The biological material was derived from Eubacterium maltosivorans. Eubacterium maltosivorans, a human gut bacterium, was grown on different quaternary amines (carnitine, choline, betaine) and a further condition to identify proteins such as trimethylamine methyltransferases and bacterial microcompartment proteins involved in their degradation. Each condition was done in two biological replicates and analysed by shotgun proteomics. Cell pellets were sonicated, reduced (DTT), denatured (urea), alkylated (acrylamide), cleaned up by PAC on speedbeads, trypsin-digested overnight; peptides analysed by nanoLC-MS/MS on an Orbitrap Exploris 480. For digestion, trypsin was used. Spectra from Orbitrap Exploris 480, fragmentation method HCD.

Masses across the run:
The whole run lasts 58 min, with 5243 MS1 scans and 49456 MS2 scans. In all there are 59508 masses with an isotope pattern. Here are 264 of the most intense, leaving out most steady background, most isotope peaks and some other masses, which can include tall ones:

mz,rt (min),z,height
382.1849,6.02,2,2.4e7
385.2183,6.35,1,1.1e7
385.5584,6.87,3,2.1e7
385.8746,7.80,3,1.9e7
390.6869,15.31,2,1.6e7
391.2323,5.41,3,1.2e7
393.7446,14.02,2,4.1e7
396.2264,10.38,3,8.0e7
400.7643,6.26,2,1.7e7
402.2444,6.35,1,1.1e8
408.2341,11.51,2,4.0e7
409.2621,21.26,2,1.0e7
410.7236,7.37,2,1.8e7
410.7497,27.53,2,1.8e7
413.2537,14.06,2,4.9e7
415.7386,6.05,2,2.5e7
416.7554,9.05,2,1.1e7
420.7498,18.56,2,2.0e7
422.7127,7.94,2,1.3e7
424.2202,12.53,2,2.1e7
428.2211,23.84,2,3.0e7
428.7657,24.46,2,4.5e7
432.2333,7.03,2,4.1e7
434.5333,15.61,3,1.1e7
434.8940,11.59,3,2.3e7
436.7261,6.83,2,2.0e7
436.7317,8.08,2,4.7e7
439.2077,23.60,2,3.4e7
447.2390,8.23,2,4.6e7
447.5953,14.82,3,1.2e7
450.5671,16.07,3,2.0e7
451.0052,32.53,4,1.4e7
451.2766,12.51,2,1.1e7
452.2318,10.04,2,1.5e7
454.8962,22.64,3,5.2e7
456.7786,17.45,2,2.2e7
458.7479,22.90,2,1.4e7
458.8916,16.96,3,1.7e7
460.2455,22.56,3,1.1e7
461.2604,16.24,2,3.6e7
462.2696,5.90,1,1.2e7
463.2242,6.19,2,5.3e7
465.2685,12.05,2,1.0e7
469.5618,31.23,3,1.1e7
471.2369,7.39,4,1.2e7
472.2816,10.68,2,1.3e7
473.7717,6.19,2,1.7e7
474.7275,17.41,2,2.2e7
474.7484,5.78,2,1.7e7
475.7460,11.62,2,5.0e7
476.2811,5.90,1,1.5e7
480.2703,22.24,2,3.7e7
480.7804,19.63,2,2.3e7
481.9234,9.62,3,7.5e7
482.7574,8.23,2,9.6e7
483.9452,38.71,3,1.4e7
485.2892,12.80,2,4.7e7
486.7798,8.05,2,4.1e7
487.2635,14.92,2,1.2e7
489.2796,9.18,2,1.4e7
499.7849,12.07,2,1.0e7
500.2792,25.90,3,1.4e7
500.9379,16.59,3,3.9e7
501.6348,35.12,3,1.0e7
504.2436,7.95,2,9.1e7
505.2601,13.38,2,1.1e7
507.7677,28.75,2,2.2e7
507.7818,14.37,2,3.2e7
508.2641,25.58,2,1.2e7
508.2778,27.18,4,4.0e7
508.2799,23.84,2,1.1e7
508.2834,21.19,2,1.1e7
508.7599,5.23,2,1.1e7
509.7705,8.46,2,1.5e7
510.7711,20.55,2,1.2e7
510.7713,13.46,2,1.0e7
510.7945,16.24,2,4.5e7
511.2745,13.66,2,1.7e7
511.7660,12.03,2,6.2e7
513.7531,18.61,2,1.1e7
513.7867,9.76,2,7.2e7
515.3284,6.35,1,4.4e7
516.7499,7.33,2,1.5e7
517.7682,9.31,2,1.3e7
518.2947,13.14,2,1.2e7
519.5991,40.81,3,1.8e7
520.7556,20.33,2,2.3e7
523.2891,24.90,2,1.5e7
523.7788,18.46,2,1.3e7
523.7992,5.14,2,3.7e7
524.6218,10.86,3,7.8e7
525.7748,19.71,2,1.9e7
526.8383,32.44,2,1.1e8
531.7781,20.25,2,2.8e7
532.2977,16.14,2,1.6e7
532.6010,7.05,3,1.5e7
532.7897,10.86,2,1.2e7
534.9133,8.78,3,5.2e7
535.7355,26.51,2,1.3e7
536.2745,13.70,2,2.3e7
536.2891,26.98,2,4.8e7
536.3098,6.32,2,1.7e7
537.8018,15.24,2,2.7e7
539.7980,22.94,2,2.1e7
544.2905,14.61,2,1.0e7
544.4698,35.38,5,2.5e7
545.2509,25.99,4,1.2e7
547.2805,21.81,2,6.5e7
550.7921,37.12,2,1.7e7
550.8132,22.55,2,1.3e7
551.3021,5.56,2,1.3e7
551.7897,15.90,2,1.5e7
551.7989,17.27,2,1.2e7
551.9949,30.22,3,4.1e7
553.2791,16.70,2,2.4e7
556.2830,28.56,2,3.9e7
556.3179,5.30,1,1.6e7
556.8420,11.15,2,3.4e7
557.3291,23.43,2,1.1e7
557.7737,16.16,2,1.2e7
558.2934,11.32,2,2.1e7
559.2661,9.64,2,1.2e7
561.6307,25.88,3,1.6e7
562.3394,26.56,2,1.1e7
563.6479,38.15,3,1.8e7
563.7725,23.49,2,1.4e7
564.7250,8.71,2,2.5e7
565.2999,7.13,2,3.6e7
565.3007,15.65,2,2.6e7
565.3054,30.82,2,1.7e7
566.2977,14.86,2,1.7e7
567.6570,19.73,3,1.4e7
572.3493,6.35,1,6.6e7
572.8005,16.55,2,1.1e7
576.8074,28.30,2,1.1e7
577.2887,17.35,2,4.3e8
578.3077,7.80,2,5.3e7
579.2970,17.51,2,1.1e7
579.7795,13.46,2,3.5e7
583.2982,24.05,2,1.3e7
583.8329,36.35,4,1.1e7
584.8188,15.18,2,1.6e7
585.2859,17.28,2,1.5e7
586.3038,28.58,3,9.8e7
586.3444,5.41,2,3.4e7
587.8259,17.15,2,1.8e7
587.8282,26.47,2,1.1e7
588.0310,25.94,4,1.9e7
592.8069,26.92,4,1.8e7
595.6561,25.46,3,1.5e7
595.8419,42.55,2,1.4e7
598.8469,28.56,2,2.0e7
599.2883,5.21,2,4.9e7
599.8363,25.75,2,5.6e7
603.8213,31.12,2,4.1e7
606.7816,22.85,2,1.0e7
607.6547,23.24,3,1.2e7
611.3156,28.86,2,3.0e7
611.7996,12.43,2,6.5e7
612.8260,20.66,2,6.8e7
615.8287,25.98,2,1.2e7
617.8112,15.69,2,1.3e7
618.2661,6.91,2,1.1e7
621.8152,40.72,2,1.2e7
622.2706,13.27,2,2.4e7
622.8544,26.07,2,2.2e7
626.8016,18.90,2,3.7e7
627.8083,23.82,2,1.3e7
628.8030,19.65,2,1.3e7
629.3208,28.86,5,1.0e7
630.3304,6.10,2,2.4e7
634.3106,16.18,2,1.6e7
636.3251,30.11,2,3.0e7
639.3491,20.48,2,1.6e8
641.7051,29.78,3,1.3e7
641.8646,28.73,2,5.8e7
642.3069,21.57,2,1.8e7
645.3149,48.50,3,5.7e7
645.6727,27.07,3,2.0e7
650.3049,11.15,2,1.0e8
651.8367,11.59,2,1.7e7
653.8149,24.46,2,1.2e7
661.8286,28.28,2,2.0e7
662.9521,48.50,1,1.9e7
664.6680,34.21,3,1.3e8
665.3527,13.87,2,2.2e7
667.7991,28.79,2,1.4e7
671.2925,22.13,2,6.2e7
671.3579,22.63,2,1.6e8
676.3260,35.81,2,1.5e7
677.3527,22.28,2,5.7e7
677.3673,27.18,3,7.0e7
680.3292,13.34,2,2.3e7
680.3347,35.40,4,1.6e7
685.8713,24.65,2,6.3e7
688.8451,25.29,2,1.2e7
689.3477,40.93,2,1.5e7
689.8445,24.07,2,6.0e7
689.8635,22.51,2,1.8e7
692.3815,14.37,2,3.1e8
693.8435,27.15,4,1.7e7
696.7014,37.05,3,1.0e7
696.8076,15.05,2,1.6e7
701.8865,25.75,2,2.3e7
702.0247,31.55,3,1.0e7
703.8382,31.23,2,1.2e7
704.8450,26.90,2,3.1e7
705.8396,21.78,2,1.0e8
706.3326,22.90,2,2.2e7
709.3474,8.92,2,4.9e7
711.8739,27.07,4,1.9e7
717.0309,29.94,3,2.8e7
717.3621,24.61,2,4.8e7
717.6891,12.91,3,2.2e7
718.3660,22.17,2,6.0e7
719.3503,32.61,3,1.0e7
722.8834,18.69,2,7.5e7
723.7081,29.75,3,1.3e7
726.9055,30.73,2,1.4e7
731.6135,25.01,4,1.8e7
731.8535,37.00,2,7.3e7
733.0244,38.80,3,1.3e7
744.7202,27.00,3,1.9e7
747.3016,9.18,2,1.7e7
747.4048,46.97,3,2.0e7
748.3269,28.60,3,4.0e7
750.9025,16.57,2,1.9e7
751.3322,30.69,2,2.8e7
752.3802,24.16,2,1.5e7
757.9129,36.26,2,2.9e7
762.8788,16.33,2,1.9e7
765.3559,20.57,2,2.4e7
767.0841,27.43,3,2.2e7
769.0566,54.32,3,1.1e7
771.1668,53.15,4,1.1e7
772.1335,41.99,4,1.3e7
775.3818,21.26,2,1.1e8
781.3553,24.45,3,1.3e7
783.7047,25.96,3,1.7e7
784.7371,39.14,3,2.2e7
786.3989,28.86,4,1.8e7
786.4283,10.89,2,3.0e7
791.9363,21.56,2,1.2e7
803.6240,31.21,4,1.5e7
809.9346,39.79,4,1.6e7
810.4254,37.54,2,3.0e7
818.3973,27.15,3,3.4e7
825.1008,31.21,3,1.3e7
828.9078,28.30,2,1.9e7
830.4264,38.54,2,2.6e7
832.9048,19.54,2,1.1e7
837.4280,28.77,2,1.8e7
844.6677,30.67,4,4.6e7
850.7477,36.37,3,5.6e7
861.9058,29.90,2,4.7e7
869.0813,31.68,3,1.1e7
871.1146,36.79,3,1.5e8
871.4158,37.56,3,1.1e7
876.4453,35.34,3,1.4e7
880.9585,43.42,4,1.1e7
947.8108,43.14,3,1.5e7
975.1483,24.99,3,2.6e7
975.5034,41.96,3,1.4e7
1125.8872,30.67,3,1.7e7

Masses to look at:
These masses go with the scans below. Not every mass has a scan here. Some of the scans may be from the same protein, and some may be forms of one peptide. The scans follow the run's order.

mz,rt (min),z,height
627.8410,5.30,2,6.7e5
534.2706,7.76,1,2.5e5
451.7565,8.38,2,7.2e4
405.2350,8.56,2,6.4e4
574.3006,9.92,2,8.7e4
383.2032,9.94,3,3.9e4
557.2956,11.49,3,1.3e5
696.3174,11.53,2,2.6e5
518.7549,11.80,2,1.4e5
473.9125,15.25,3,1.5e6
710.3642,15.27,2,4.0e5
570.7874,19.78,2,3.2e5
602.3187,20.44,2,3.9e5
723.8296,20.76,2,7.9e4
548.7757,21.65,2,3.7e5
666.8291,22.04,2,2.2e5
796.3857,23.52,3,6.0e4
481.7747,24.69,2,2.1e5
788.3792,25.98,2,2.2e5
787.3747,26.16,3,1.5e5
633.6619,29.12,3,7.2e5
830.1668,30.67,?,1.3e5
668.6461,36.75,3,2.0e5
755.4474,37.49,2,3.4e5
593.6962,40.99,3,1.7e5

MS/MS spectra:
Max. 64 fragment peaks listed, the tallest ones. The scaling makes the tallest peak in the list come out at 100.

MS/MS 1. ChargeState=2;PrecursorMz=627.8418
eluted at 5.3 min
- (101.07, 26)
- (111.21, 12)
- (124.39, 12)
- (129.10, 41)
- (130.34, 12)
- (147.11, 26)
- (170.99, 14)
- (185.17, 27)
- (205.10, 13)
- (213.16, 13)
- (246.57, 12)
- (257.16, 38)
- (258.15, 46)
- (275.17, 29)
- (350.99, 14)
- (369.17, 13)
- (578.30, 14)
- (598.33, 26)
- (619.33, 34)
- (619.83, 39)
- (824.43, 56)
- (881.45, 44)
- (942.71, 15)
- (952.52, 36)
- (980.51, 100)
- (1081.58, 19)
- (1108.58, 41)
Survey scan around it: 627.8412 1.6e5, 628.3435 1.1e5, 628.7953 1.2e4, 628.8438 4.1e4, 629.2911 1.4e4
Peptide: VIDRNPEGVQK
P(correct): 0.99
Other possibilities: none close
Source protein: Patatin family protein (CPZ25_015930, A0A4P9CAU9)
Matched peaks:
- (101.07, 26) Q immonium
- (111.21, 12) ?
- (124.39, 12) ?
- (129.10, 41) y(1)-H2O
- (130.34, 12) ?
- (147.11, 26) y(1)
- (170.99, 14) ?
- (185.17, 27) a(2)
- (205.10, 13) ?
- (213.16, 13) b(2)
- (246.57, 12) ?
- (257.16, 38) y(2)-H2O
- (258.15, 46) y(2)-NH3
- (275.17, 29) y(2)
- (350.99, 14) ?
- (369.17, 13) ?
- (578.30, 14) y(10)++
- (598.33, 26) b(5)
- (619.33, 34) parent-NH3++
- (619.83, 39) parent-NH3++ isotope
- (824.43, 56) b(7)
- (881.45, 44) b(8)
- (942.71, 15) ?
- (952.52, 36) a(9)
- (980.51, 100) b(9)
- (1081.58, 19) ?
- (1108.58, 41) b(10)

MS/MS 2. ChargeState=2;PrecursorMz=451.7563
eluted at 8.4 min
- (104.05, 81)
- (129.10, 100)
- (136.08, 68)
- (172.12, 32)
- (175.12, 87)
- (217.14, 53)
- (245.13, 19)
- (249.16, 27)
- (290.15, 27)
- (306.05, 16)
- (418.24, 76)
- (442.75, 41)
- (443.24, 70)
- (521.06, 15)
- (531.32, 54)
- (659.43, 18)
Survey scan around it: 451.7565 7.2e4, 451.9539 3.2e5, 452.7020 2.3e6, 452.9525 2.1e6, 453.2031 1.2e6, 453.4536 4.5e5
Peptide: ENLKKDR
P(correct): 0.75
Other possibilities: other (0.25)
Source protein: DNA polymerase III PolC-type (polC, A0A4P9C422), if the peptide is right
Matched peaks:
- (104.05, 81) ?
- (129.10, 100) ?
- (136.08, 68) ?
- (172.12, 32) ?
- (175.12, 87) y(1)
- (217.14, 53) ?
- (245.13, 19) ?
- (249.16, 27) ?
- (290.15, 27) y(2)
- (306.05, 16) ?
- (418.24, 76) y(3)
- (442.75, 41) parent-H2O++
- (443.24, 70) parent-NH3++
- (521.06, 15) ?
- (531.32, 54) ?
- (659.43, 18) y(5)

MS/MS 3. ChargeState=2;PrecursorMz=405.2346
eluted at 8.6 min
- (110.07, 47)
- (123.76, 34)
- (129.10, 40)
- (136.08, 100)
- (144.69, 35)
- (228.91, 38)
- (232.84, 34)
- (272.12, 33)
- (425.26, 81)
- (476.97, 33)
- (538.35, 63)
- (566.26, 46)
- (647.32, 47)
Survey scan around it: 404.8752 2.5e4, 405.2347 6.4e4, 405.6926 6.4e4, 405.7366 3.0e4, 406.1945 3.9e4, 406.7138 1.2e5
Peptide: GDVLLHR
P(correct): 0.70
Other possibilities: other (0.30)
Source protein: Flavoprotein (CPZ25_010680, A0A4P9C8F1), if the peptide is right
Matched peaks:
- (110.07, 47) H immonium
- (123.76, 34) ?
- (129.10, 40) ?
- (136.08, 100) ?
- (144.69, 35) ?
- (228.91, 38) ?
- (232.84, 34) ?
- (272.12, 33) b(3)
- (425.26, 81) y(3)
- (476.97, 33) ?
- (538.35, 63) y(4)
- (566.26, 46) ?
- (647.32, 47) ?

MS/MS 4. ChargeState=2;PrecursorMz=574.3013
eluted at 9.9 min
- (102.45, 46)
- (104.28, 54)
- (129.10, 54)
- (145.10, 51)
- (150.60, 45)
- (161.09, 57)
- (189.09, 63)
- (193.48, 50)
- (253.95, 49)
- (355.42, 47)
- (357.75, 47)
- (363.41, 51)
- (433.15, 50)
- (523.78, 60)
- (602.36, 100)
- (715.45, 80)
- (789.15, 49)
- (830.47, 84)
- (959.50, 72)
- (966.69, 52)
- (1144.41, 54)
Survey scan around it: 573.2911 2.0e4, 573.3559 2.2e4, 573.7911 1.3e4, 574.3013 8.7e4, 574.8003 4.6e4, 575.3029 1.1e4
Peptide: TSEDIDALRK
P(correct): 0.99
Other possibilities: none close
Source protein: Indole-3-glycerol phosphate synthase (trpC, A0A4P9C405)
Matched peaks:
- (102.45, 46) ?
- (104.28, 54) ?
- (129.10, 54) y(1)-H2O
- (145.10, 51) ?
- (150.60, 45) ?
- (161.09, 57) a(2)
- (189.09, 63) b(2)
- (193.48, 50) ?
- (253.95, 49) ?
- (355.42, 47) ?
- (357.75, 47) ?
- (363.41, 51) ?
- (433.15, 50) b(4)
- (523.78, 60) y(9)++
- (602.36, 100) y(5)
- (715.45, 80) y(6)
- (789.15, 49) ?
- (830.47, 84) y(7)
- (959.50, 72) y(8)
- (966.69, 52) ?
- (1144.41, 54) ?

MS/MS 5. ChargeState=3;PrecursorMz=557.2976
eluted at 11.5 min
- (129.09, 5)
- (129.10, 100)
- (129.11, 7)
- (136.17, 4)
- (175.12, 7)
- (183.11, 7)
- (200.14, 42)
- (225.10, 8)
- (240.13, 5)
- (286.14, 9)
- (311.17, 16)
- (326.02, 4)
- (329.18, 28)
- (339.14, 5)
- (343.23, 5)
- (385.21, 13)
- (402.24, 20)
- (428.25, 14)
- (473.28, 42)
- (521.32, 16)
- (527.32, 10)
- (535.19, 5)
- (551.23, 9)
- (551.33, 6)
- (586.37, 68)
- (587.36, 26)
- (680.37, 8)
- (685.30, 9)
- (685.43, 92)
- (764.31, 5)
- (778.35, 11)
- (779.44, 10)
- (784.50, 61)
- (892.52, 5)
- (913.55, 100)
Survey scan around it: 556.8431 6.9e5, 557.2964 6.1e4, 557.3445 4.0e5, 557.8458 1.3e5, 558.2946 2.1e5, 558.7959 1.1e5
Peptide: SHNPDVQIVEAHPVK
P(correct): 0.90
Other possibilities: none close
Source protein: cysteine synthase (cysM, A0A4V1GML3)
Matched peaks:
- (129.09, 5) ?
- (129.10, 100) y(1)-H2O
- (129.11, 7) ?
- (136.17, 4) ?
- (175.12, 7) ?
- (183.11, 7) ?
- (200.14, 42) ?
- (225.10, 8) b(2)
- (240.13, 5) ?
- (286.14, 9) ?
- (311.17, 16) ?
- (326.02, 4) ?
- (329.18, 28) ?
- (339.14, 5) b(3)
- (343.23, 5) y(3)
- (385.21, 13) ?
- (402.24, 20) ?
- (428.25, 14) ?
- (473.28, 42) ?
- (521.32, 16) ?
- (527.32, 10) ?
- (535.19, 5) ?
- (551.23, 9) b(5)
- (551.33, 6) y(5)
- (586.37, 68) ?
- (587.36, 26) ?
- (680.37, 8) y(6)
- (685.30, 9) ?
- (685.43, 92) ?
- (764.31, 5) ?
- (778.35, 11) b(7)
- (779.44, 10) y(7)
- (784.50, 61) ?
- (892.52, 5) y(8)
- (913.55, 100) ?
Further peaks fit a co-eluting peptide: AKEVVLAGAVR, charge 2, m/z 556.84; its peaks: y(1) = 175.12, b(2) = 200.14, b(3) = 329.18, y(4) = 402.24, b(4) = 428.25, y(5) = 473.28, b(5) = 527.32, y(6) = 586.37, y(7) = 685.43, y(8) = 784.50, y(9) = 913.55

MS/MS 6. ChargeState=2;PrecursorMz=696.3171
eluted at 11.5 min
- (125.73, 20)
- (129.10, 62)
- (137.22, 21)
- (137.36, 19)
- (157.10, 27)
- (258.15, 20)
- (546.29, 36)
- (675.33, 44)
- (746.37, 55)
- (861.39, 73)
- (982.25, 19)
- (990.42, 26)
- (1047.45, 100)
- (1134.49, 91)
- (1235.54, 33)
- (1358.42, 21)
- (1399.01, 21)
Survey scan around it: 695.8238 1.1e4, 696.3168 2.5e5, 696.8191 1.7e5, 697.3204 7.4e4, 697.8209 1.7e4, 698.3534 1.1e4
Peptide: GVTSGEDAELEER
P(correct): 0.99
Other possibilities: none close
Source protein: Anthranilate synthase component 1 (trpE, A0A4P9C491)
Matched peaks:
- (125.73, 20) ?
- (129.10, 62) a(2)
- (137.22, 21) ?
- (137.36, 19) ?
- (157.10, 27) b(2)
- (258.15, 20) b(3)
- (546.29, 36) y(4)
- (675.33, 44) y(5)
- (746.37, 55) y(6)
- (861.39, 73) y(7)
- (982.25, 19) ?
- (990.42, 26) ?
- (1047.45, 100) y(9)
- (1134.49, 91) y(10)
- (1235.54, 33) y(11)
- (1358.42, 21) ?
- (1399.01, 21) ?

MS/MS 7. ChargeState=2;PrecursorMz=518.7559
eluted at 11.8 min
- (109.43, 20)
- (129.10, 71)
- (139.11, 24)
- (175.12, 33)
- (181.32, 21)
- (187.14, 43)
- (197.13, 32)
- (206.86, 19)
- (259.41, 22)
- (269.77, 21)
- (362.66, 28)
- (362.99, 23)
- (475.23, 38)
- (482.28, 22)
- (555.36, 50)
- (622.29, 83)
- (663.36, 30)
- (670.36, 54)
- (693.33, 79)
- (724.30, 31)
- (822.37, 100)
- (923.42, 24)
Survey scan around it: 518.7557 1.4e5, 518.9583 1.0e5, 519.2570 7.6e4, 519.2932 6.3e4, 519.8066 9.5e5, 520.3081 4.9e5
Peptide: LTEAFGNER
P(correct): 0.99
Other possibilities: none close
Source protein: 2-dehydropantoate 2-reductase (CPZ25_003850, A0A4P9C4Z5)
Matched peaks:
- (109.43, 20) ?
- (129.10, 71) ?
- (139.11, 24) ?
- (175.12, 33) y(1)
- (181.32, 21) ?
- (187.14, 43) a(2)
- (197.13, 32) b(2)-H2O
- (206.86, 19) ?
- (259.41, 22) ?
- (269.77, 21) ?
- (362.66, 28) ?
- (362.99, 23) ?
- (475.23, 38) y(4)
- (482.28, 22) ?
- (555.36, 50) ?
- (622.29, 83) y(5)
- (663.36, 30) ?
- (670.36, 54) ?
- (693.33, 79) y(6)
- (724.30, 31) ?
- (822.37, 100) y(7)
- (923.42, 24) y(8)

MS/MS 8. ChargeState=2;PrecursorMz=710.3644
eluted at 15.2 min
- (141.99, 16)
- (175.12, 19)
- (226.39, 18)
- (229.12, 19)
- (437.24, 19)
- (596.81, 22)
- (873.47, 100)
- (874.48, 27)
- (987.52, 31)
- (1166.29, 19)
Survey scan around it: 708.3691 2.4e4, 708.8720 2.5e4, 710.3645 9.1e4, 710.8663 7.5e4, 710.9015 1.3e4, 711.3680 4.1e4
Peptide: VEGFNPTGSIKDR
P(correct): 0.90
Other possibilities: none close
Source protein: cysteine synthase (cysM, A0A4V1GML3)
Matched peaks:
- (141.99, 16) ?
- (175.12, 19) y(1)
- (226.39, 18) ?
- (229.12, 19) b(2)
- (437.24, 19) y(8)++
- (596.81, 22) ?
- (873.47, 100) y(8)
- (874.48, 27) ?
- (987.52, 31) y(9)
- (1166.29, 19) ?

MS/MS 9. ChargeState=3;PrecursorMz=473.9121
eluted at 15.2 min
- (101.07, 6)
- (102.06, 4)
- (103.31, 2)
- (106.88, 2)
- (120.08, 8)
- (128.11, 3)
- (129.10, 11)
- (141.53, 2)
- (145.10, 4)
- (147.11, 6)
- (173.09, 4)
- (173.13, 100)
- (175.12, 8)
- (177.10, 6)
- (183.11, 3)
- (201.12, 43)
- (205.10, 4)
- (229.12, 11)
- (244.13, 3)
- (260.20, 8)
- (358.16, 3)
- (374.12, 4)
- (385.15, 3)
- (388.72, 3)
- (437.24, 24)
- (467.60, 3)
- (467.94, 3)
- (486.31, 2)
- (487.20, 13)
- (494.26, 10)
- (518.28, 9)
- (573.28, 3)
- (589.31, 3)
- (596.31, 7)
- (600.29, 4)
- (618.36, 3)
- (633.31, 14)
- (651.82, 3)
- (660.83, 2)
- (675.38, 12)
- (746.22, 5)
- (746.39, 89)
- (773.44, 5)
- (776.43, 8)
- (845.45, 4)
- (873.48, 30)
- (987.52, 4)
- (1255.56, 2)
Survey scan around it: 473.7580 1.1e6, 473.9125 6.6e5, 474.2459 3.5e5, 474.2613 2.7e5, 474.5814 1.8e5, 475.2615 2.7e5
The same neutral mass as scan 8, at another charge and at about the same time. Shared peaks include that scan's b(2), y(1), y(8), y(8)++ and y(9).
Peptide: VEGFNPTGSIKDR
P(correct): 0.99
Other possibilities: none close
Source protein: cysteine synthase (cysM, A0A4V1GML3)
Matched peaks:
- (101.07, 6) ?
- (102.06, 4) E immonium
- (103.31, 2) ?
- (106.88, 2) ?
- (120.08, 8) F immonium
- (128.11, 3) ?
- (129.10, 11) ?
- (141.53, 2) ?
- (145.10, 4) ?
- (147.11, 6) ?
- (173.09, 4) ?
- (173.13, 100) ?
- (175.12, 8) y(1)
- (177.10, 6) ?
- (183.11, 3) ?
- (201.12, 43) a(2)
- (205.10, 4) ?
- (229.12, 11) b(2)
- (244.13, 3) ?
- (260.20, 8) ?
- (358.16, 3) ?
- (374.12, 4) ?
- (385.15, 3) ?
- (388.72, 3) y(7)++
- (437.24, 24) y(8)++
- (467.60, 3) ?
- (467.94, 3) ?
- (486.31, 2) ?
- (487.20, 13) ?
- (494.26, 10) y(9)++
- (518.28, 9) ?
- (573.28, 3) ?
- (589.31, 3) ?
- (596.31, 7) y(11)++
- (600.29, 4) ?
- (618.36, 3) y(5)
- (633.31, 14) ?
- (651.82, 3) y(12)-H2O++
- (660.83, 2) y(12)++
- (675.38, 12) y(6)
- (746.22, 5) ?
- (746.39, 89) ?
- (773.44, 5) ?
- (776.43, 8) y(7)
- (845.45, 4) ?
- (873.48, 30) y(8)
- (987.52, 4) y(9)
- (1255.56, 2) ?

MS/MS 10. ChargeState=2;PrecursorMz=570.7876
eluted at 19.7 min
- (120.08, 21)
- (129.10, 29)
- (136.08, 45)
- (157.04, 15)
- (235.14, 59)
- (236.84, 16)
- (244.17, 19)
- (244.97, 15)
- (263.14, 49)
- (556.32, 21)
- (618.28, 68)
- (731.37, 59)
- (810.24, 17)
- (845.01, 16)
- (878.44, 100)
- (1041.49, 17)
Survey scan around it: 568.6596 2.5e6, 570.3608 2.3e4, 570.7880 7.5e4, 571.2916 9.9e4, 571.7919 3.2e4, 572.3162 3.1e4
Peptide: VYFIADQER
P(correct): 0.99
Other possibilities: none close
Source protein: 2-dehydropantoate 2-reductase (CPZ25_003850, A0A4P9C4Z5)
Matched peaks:
- (120.08, 21) F immonium
- (129.10, 29) ?
- (136.08, 45) Y immonium
- (157.04, 15) ?
- (235.14, 59) a(2)
- (236.84, 16) ?
- (244.17, 19) ?
- (244.97, 15) ?
- (263.14, 49) b(2)
- (556.32, 21) ?
- (618.28, 68) y(5)
- (731.37, 59) y(6)
- (810.24, 17) ?
- (845.01, 16) ?
- (878.44, 100) y(7)
- (1041.49, 17) y(8)

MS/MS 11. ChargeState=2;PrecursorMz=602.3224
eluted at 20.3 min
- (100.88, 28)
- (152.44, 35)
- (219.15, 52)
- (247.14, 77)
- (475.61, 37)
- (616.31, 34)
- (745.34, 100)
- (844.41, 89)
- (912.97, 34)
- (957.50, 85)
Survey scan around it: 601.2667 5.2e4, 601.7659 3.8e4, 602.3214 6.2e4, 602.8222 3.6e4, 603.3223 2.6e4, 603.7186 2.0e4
Peptide: VFLVETNPER
P(correct): 0.90
Other possibilities: none close
Source protein: Alcohol dehydrogenase (CPZ25_001450, A0A4P9C3S3)
Matched peaks:
- (100.88, 28) ?
- (152.44, 35) ?
- (219.15, 52) a(2)
- (247.14, 77) b(2)
- (475.61, 37) ?
- (616.31, 34) y(5)
- (745.34, 100) y(6)
- (844.41, 89) y(7)
- (912.97, 34) ?
- (957.50, 85) y(8)

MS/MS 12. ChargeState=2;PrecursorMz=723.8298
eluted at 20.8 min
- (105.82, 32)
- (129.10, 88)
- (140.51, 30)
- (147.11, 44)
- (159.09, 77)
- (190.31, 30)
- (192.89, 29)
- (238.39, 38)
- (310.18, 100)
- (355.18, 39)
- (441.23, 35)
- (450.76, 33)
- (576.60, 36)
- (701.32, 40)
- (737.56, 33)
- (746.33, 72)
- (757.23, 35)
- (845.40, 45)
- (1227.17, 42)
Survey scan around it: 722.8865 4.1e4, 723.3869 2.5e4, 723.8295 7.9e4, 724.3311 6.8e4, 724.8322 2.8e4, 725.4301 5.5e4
Peptide: DGDWKVYTGDYK
P(correct): 0.90
Other possibilities: none close
Source protein: D-alanine--D-alanine ligase (ddl, A0A4P9CAF5)
Matched peaks:
- (105.82, 32) ?
- (129.10, 88) y(1)-H2O
- (140.51, 30) ?
- (147.11, 44) y(1)
- (159.09, 77) W immonium
- (190.31, 30) ?
- (192.89, 29) ?
- (238.39, 38) ?
- (310.18, 100) y(2)
- (355.18, 39) ?
- (441.23, 35) ?
- (450.76, 33) ?
- (576.60, 36) ?
- (701.32, 40) b(6)
- (737.56, 33) ?
- (746.33, 72) y(6)
- (757.23, 35) ?
- (845.40, 45) y(7)
- (1227.17, 42) ?

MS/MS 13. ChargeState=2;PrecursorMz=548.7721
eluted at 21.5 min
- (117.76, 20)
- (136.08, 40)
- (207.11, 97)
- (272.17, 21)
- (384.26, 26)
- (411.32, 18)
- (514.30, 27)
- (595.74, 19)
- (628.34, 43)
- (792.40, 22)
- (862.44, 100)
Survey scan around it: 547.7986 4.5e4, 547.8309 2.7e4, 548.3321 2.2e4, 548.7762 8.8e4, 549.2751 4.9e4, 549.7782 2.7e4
Peptide: SFAYNELPR
P(correct): 0.99
Other possibilities: none close
Source protein: Patatin family protein (CPZ25_015930, A0A4P9CAU9)
Matched peaks:
- (117.76, 20) ?
- (136.08, 40) Y immonium
- (207.11, 97) a(2)
- (272.17, 21) y(2)
- (384.26, 26) ?
- (411.32, 18) ?
- (514.30, 27) y(4)
- (595.74, 19) ?
- (628.34, 43) y(5)
- (792.40, 22) ?
- (862.44, 100) y(7)

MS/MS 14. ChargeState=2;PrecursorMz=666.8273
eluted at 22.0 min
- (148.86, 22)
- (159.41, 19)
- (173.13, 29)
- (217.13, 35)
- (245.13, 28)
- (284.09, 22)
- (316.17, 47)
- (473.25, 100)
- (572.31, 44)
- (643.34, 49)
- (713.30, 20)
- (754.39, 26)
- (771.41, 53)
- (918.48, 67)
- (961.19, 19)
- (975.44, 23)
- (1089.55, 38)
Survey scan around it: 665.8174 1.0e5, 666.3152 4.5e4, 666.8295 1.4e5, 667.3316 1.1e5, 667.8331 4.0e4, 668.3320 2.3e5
Peptide: EGDIFQAVPSNR
P(correct): 0.90
Other possibilities: none close
Source protein: Anthranilate synthase component 1 (trpE, A0A4P9C491)
Matched peaks:
- (148.86, 22) ?
- (159.41, 19) ?
- (173.13, 29) ?
- (217.13, 35) ?
- (245.13, 28) ?
- (284.09, 22) b(3)-H2O
- (316.17, 47) ?
- (473.25, 100) y(4)
- (572.31, 44) y(5)
- (643.34, 49) y(6)
- (713.30, 20) ?
- (754.39, 26) ?
- (771.41, 53) y(7)
- (918.48, 67) y(8)
- (961.19, 19) ?
- (975.44, 23) ?
- (1089.55, 38) ?

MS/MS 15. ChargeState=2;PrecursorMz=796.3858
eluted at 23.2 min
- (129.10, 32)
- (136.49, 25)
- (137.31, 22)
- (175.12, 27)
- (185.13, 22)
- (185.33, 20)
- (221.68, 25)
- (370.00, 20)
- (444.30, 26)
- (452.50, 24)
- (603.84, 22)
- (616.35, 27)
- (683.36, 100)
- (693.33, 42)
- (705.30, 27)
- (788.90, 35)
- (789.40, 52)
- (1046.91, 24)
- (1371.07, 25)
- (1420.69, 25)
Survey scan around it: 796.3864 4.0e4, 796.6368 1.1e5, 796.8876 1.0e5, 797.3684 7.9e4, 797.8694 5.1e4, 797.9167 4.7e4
Peptide: no peptide assigned

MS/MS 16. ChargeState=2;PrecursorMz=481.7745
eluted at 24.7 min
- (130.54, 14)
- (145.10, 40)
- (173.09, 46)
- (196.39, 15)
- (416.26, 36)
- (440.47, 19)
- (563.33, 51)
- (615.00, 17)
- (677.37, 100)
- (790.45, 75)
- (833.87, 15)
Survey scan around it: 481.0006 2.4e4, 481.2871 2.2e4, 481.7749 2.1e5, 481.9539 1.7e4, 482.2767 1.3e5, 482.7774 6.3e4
Peptide: TALNFLQR
P(correct): 0.99
Other possibilities: none close
Source protein: Probable nicotinate-nucleotide pyrophosphorylase [carboxylating] (nadC, A0A4P9C6X5)
Matched peaks:
- (130.54, 14) ?
- (145.10, 40) a(2)
- (173.09, 46) b(2)
- (196.39, 15) ?
- (416.26, 36) y(3)
- (440.47, 19) ?
- (563.33, 51) y(4)
- (615.00, 17) ?
- (677.37, 100) y(5)
- (790.45, 75) y(6)
- (833.87, 15) ?

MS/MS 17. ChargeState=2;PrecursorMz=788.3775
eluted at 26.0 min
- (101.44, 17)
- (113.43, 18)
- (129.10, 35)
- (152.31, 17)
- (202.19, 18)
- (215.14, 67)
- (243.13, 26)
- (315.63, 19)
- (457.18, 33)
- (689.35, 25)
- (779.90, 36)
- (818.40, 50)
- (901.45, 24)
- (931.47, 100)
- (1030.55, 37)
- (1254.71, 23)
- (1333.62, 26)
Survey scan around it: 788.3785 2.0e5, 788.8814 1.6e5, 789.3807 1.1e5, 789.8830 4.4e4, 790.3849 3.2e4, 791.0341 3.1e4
Peptide: EIECAVLEENGEIK
P(correct): 0.90
Other possibilities: none close
Source protein: D-alanine--D-alanine ligase (ddl, A0A4P9CAF5)
Matched peaks:
- (101.44, 17) ?
- (113.43, 18) ?
- (129.10, 35) y(1)-H2O
- (152.31, 17) ?
- (202.19, 18) ?
- (215.14, 67) a(2)
- (243.13, 26) b(2)
- (315.63, 19) ?
- (457.18, 33) b(4)-H2O
- (689.35, 25) y(6)
- (779.90, 36) ?
- (818.40, 50) y(7)
- (901.45, 24) ?
- (931.47, 100) y(8)
- (1030.55, 37) y(9)
- (1254.71, 23) ?
- (1333.62, 26) y(12)

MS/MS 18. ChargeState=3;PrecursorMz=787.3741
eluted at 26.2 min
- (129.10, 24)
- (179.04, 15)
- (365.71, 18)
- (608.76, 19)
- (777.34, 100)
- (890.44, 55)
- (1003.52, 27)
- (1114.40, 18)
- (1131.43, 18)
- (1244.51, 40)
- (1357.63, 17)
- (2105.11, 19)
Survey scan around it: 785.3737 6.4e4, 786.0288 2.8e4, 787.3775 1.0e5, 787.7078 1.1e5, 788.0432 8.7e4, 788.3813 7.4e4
Peptide: EGSDVHYDNGGILLLGSQDNTR
P(correct): 0.60
Other possibilities: other (0.40)
Source protein: 2-dehydropantoate 2-reductase (CPZ25_003850, A0A4P9C4Z5), if the peptide is right
Matched peaks:
- (129.10, 24) ?
- (179.04, 15) ?
- (365.71, 18) ?
- (608.76, 19) ?
- (777.34, 100) y(7)
- (890.44, 55) y(8)
- (1003.52, 27) y(9)
- (1114.40, 18) b(11)-NH3
- (1131.43, 18) b(11)
- (1244.51, 40) b(12)
- (1357.63, 17) ?
- (2105.11, 19) ?

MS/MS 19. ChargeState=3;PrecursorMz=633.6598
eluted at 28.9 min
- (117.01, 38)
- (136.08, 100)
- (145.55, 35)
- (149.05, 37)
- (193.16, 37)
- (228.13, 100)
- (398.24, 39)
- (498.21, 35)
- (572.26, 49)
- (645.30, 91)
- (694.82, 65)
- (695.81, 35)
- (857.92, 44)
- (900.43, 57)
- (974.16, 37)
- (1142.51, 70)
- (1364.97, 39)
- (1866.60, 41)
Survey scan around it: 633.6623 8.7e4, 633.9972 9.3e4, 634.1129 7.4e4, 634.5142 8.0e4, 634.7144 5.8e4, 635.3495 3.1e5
Peptide: INLGIVFGGQSGEHEVSR
P(correct): 0.90
Other possibilities: none close
Source protein: D-alanine--D-alanine ligase (ddl, A0A4P9CAF5)
Matched peaks:
- (117.01, 38) ?
- (136.08, 100) ?
- (145.55, 35) ?
- (149.05, 37) ?
- (193.16, 37) ?
- (228.13, 100) b(2)
- (398.24, 39) b(4)
- (498.21, 35) ?
- (572.26, 49) ?
- (645.30, 91) y(12)++
- (694.82, 65) y(13)++
- (695.81, 35) ?
- (857.92, 44) ?
- (900.43, 57) y(8)
- (974.16, 37) ?
- (1142.51, 70) y(11)
- (1364.97, 39) ?
- (1866.60, 41) ?

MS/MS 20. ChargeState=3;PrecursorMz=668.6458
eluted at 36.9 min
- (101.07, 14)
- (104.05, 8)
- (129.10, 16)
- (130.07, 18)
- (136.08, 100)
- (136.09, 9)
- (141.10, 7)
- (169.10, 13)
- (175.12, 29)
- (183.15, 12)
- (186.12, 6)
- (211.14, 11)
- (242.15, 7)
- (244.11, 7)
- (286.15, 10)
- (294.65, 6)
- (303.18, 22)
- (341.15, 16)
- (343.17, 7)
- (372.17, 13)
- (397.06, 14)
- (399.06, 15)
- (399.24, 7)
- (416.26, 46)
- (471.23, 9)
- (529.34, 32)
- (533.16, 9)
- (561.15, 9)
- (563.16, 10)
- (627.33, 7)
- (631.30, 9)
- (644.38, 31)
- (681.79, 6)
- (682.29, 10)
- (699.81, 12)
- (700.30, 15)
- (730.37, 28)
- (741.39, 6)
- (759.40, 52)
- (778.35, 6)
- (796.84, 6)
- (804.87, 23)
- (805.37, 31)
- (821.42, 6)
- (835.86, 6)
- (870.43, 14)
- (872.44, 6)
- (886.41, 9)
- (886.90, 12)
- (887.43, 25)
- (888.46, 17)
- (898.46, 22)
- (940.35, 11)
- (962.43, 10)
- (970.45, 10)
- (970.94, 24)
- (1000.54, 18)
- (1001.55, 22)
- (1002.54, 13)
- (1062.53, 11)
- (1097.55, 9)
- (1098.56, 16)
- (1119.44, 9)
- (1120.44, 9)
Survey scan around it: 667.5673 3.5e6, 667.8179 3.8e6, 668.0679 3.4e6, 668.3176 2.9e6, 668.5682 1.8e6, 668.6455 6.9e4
Peptide: unknown

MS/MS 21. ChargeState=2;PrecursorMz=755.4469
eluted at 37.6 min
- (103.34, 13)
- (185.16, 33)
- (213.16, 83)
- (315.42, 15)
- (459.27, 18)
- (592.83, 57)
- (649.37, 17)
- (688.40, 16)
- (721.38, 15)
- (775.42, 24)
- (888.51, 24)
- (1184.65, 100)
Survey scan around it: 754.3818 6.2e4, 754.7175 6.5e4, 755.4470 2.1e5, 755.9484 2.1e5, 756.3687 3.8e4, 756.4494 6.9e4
Peptide: IVIPAQISDALLEK
P(correct): 0.90
Other possibilities: none close
Source protein: D-alanine--D-alanine ligase (ddl, A0A4P9CAF5)
Matched peaks:
- (103.34, 13) ?
- (185.16, 33) a(2)
- (213.16, 83) b(2)
- (315.42, 15) ?
- (459.27, 18) ?
- (592.83, 57) y(11)++
- (649.37, 17) y(12)++
- (688.40, 16) ?
- (721.38, 15) ?
- (775.42, 24) y(7)
- (888.51, 24) y(8)
- (1184.65, 100) y(11)

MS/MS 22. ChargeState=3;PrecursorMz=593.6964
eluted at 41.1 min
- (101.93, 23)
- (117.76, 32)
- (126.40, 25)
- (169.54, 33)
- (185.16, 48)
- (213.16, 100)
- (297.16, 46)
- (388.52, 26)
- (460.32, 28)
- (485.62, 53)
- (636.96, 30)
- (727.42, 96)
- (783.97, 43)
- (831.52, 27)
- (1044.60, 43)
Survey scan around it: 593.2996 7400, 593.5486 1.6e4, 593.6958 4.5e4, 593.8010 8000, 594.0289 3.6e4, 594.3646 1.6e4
Relative to scan 21, the neutral mass is about 269.19 Da heavier. The peaks in common include that scan's b(2). Shifted by that mass, divided by the ion's charge: that scan's y(7) to 1044.60 (y(9) here), y(11)++ to 727.42 (y(13)++ here), y(12)++ to 783.97 (y(14)++ here).
Peptide: IVIPAQISDALLEKIR
P(correct): 0.60
Other possibilities: other (0.40)
Source protein: D-alanine--D-alanine ligase (ddl, A0A4P9CAF5), if the peptide is right
Matched peaks:
- (101.93, 23) ?
- (117.76, 32) ?
- (126.40, 25) ?
- (169.54, 33) ?
- (185.16, 48) a(2)
- (213.16, 100) b(2)
- (297.16, 46) PAQ internal
- (388.52, 26) ?
- (460.32, 28) ?
- (485.62, 53) ?
- (636.96, 30) ?
- (727.42, 96) y(13)++
- (783.97, 43) y(14)++
- (831.52, 27) ?
- (1044.60, 43) y(9)

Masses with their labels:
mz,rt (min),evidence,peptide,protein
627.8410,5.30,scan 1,VIDRNPEGVQK,Patatin family protein (A0A4P9CAU9)
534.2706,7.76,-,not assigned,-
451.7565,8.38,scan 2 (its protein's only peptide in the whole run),ENLKKDR (uncertain),"polC, if the peptide is right (rests on one peptide)"
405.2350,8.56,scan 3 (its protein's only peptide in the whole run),GDVLLHR (uncertain),"Flavoprotein (A0A4P9C8F1), if the peptide is right (rests on one peptide)"
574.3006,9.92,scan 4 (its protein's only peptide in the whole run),TSEDIDALRK,trpC (rests on one peptide)
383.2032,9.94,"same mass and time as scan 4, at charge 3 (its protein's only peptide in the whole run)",TSEDIDALRK,trpC (rests on one peptide)
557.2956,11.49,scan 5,SHNPDVQIVEAHPVK,cysM
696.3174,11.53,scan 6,GVTSGEDAELEER,trpE
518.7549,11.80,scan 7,LTEAFGNER,2-dehydropantoate 2-reductase (A0A4P9C4Z5)
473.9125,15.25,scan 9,VEGFNPTGSIKDR,cysM
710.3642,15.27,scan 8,VEGFNPTGSIKDR,cysM
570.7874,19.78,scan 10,VYFIADQER,2-dehydropantoate 2-reductase (A0A4P9C4Z5)
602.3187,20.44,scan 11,VFLVETNPER,Alcohol dehydrogenase (A0A4P9C3S3)
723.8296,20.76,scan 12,DGDWKVYTGDYK,ddl
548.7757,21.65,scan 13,SFAYNELPR,Patatin family protein (A0A4P9CAU9)
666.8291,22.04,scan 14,EGDIFQAVPSNR,trpE
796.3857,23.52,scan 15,not assigned,-
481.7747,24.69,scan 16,TALNFLQR,nadC
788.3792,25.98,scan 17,EIECAVLEENGEIK,ddl
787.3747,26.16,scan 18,EGSDVHYDNGGILLLGSQDNTR (uncertain),"2-dehydropantoate 2-reductase (A0A4P9C4Z5), if the peptide is right"
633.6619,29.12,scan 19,INLGIVFGGQSGEHEVSR,ddl
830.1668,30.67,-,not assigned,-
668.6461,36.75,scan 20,not assigned,-
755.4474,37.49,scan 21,IVIPAQISDALLEK,ddl
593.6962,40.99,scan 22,IVIPAQISDALLEKIR (uncertain),"ddl, if the peptide is right"

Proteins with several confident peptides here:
- Scans 1 and 13: 2 peptides of Patatin family protein (CPZ25_015930, A0A4P9CAU9). These scans cover residues 89-97 and 253-263 of its 285 residues.
- Scans 5, 8 and 9: 2 peptides of cysteine synthase (cysM, A0A4V1GML3). These scans cover residues 32-44 and 191-205 of its 297 residues.
- Scans 6 and 14: 2 peptides of Anthranilate synthase component 1 (trpE, A0A4P9C491). These scans cover residues 235-246 and 309-321 of its 488 residues.
- Scans 7 and 10: 2 peptides of 2-dehydropantoate 2-reductase (CPZ25_003850, A0A4P9C4Z5). These scans cover residues 22-39 of its 305 residues. Scan 18 may belong here too.
- Scans 12, 17, 19 and 21: 4 peptides of D-alanine--D-alanine ligase (ddl, A0A4P9CAF5). These scans cover residues 165-182, 207-218, 378-391 and 419-432 of its 509 residues. Scan 22 may belong here too.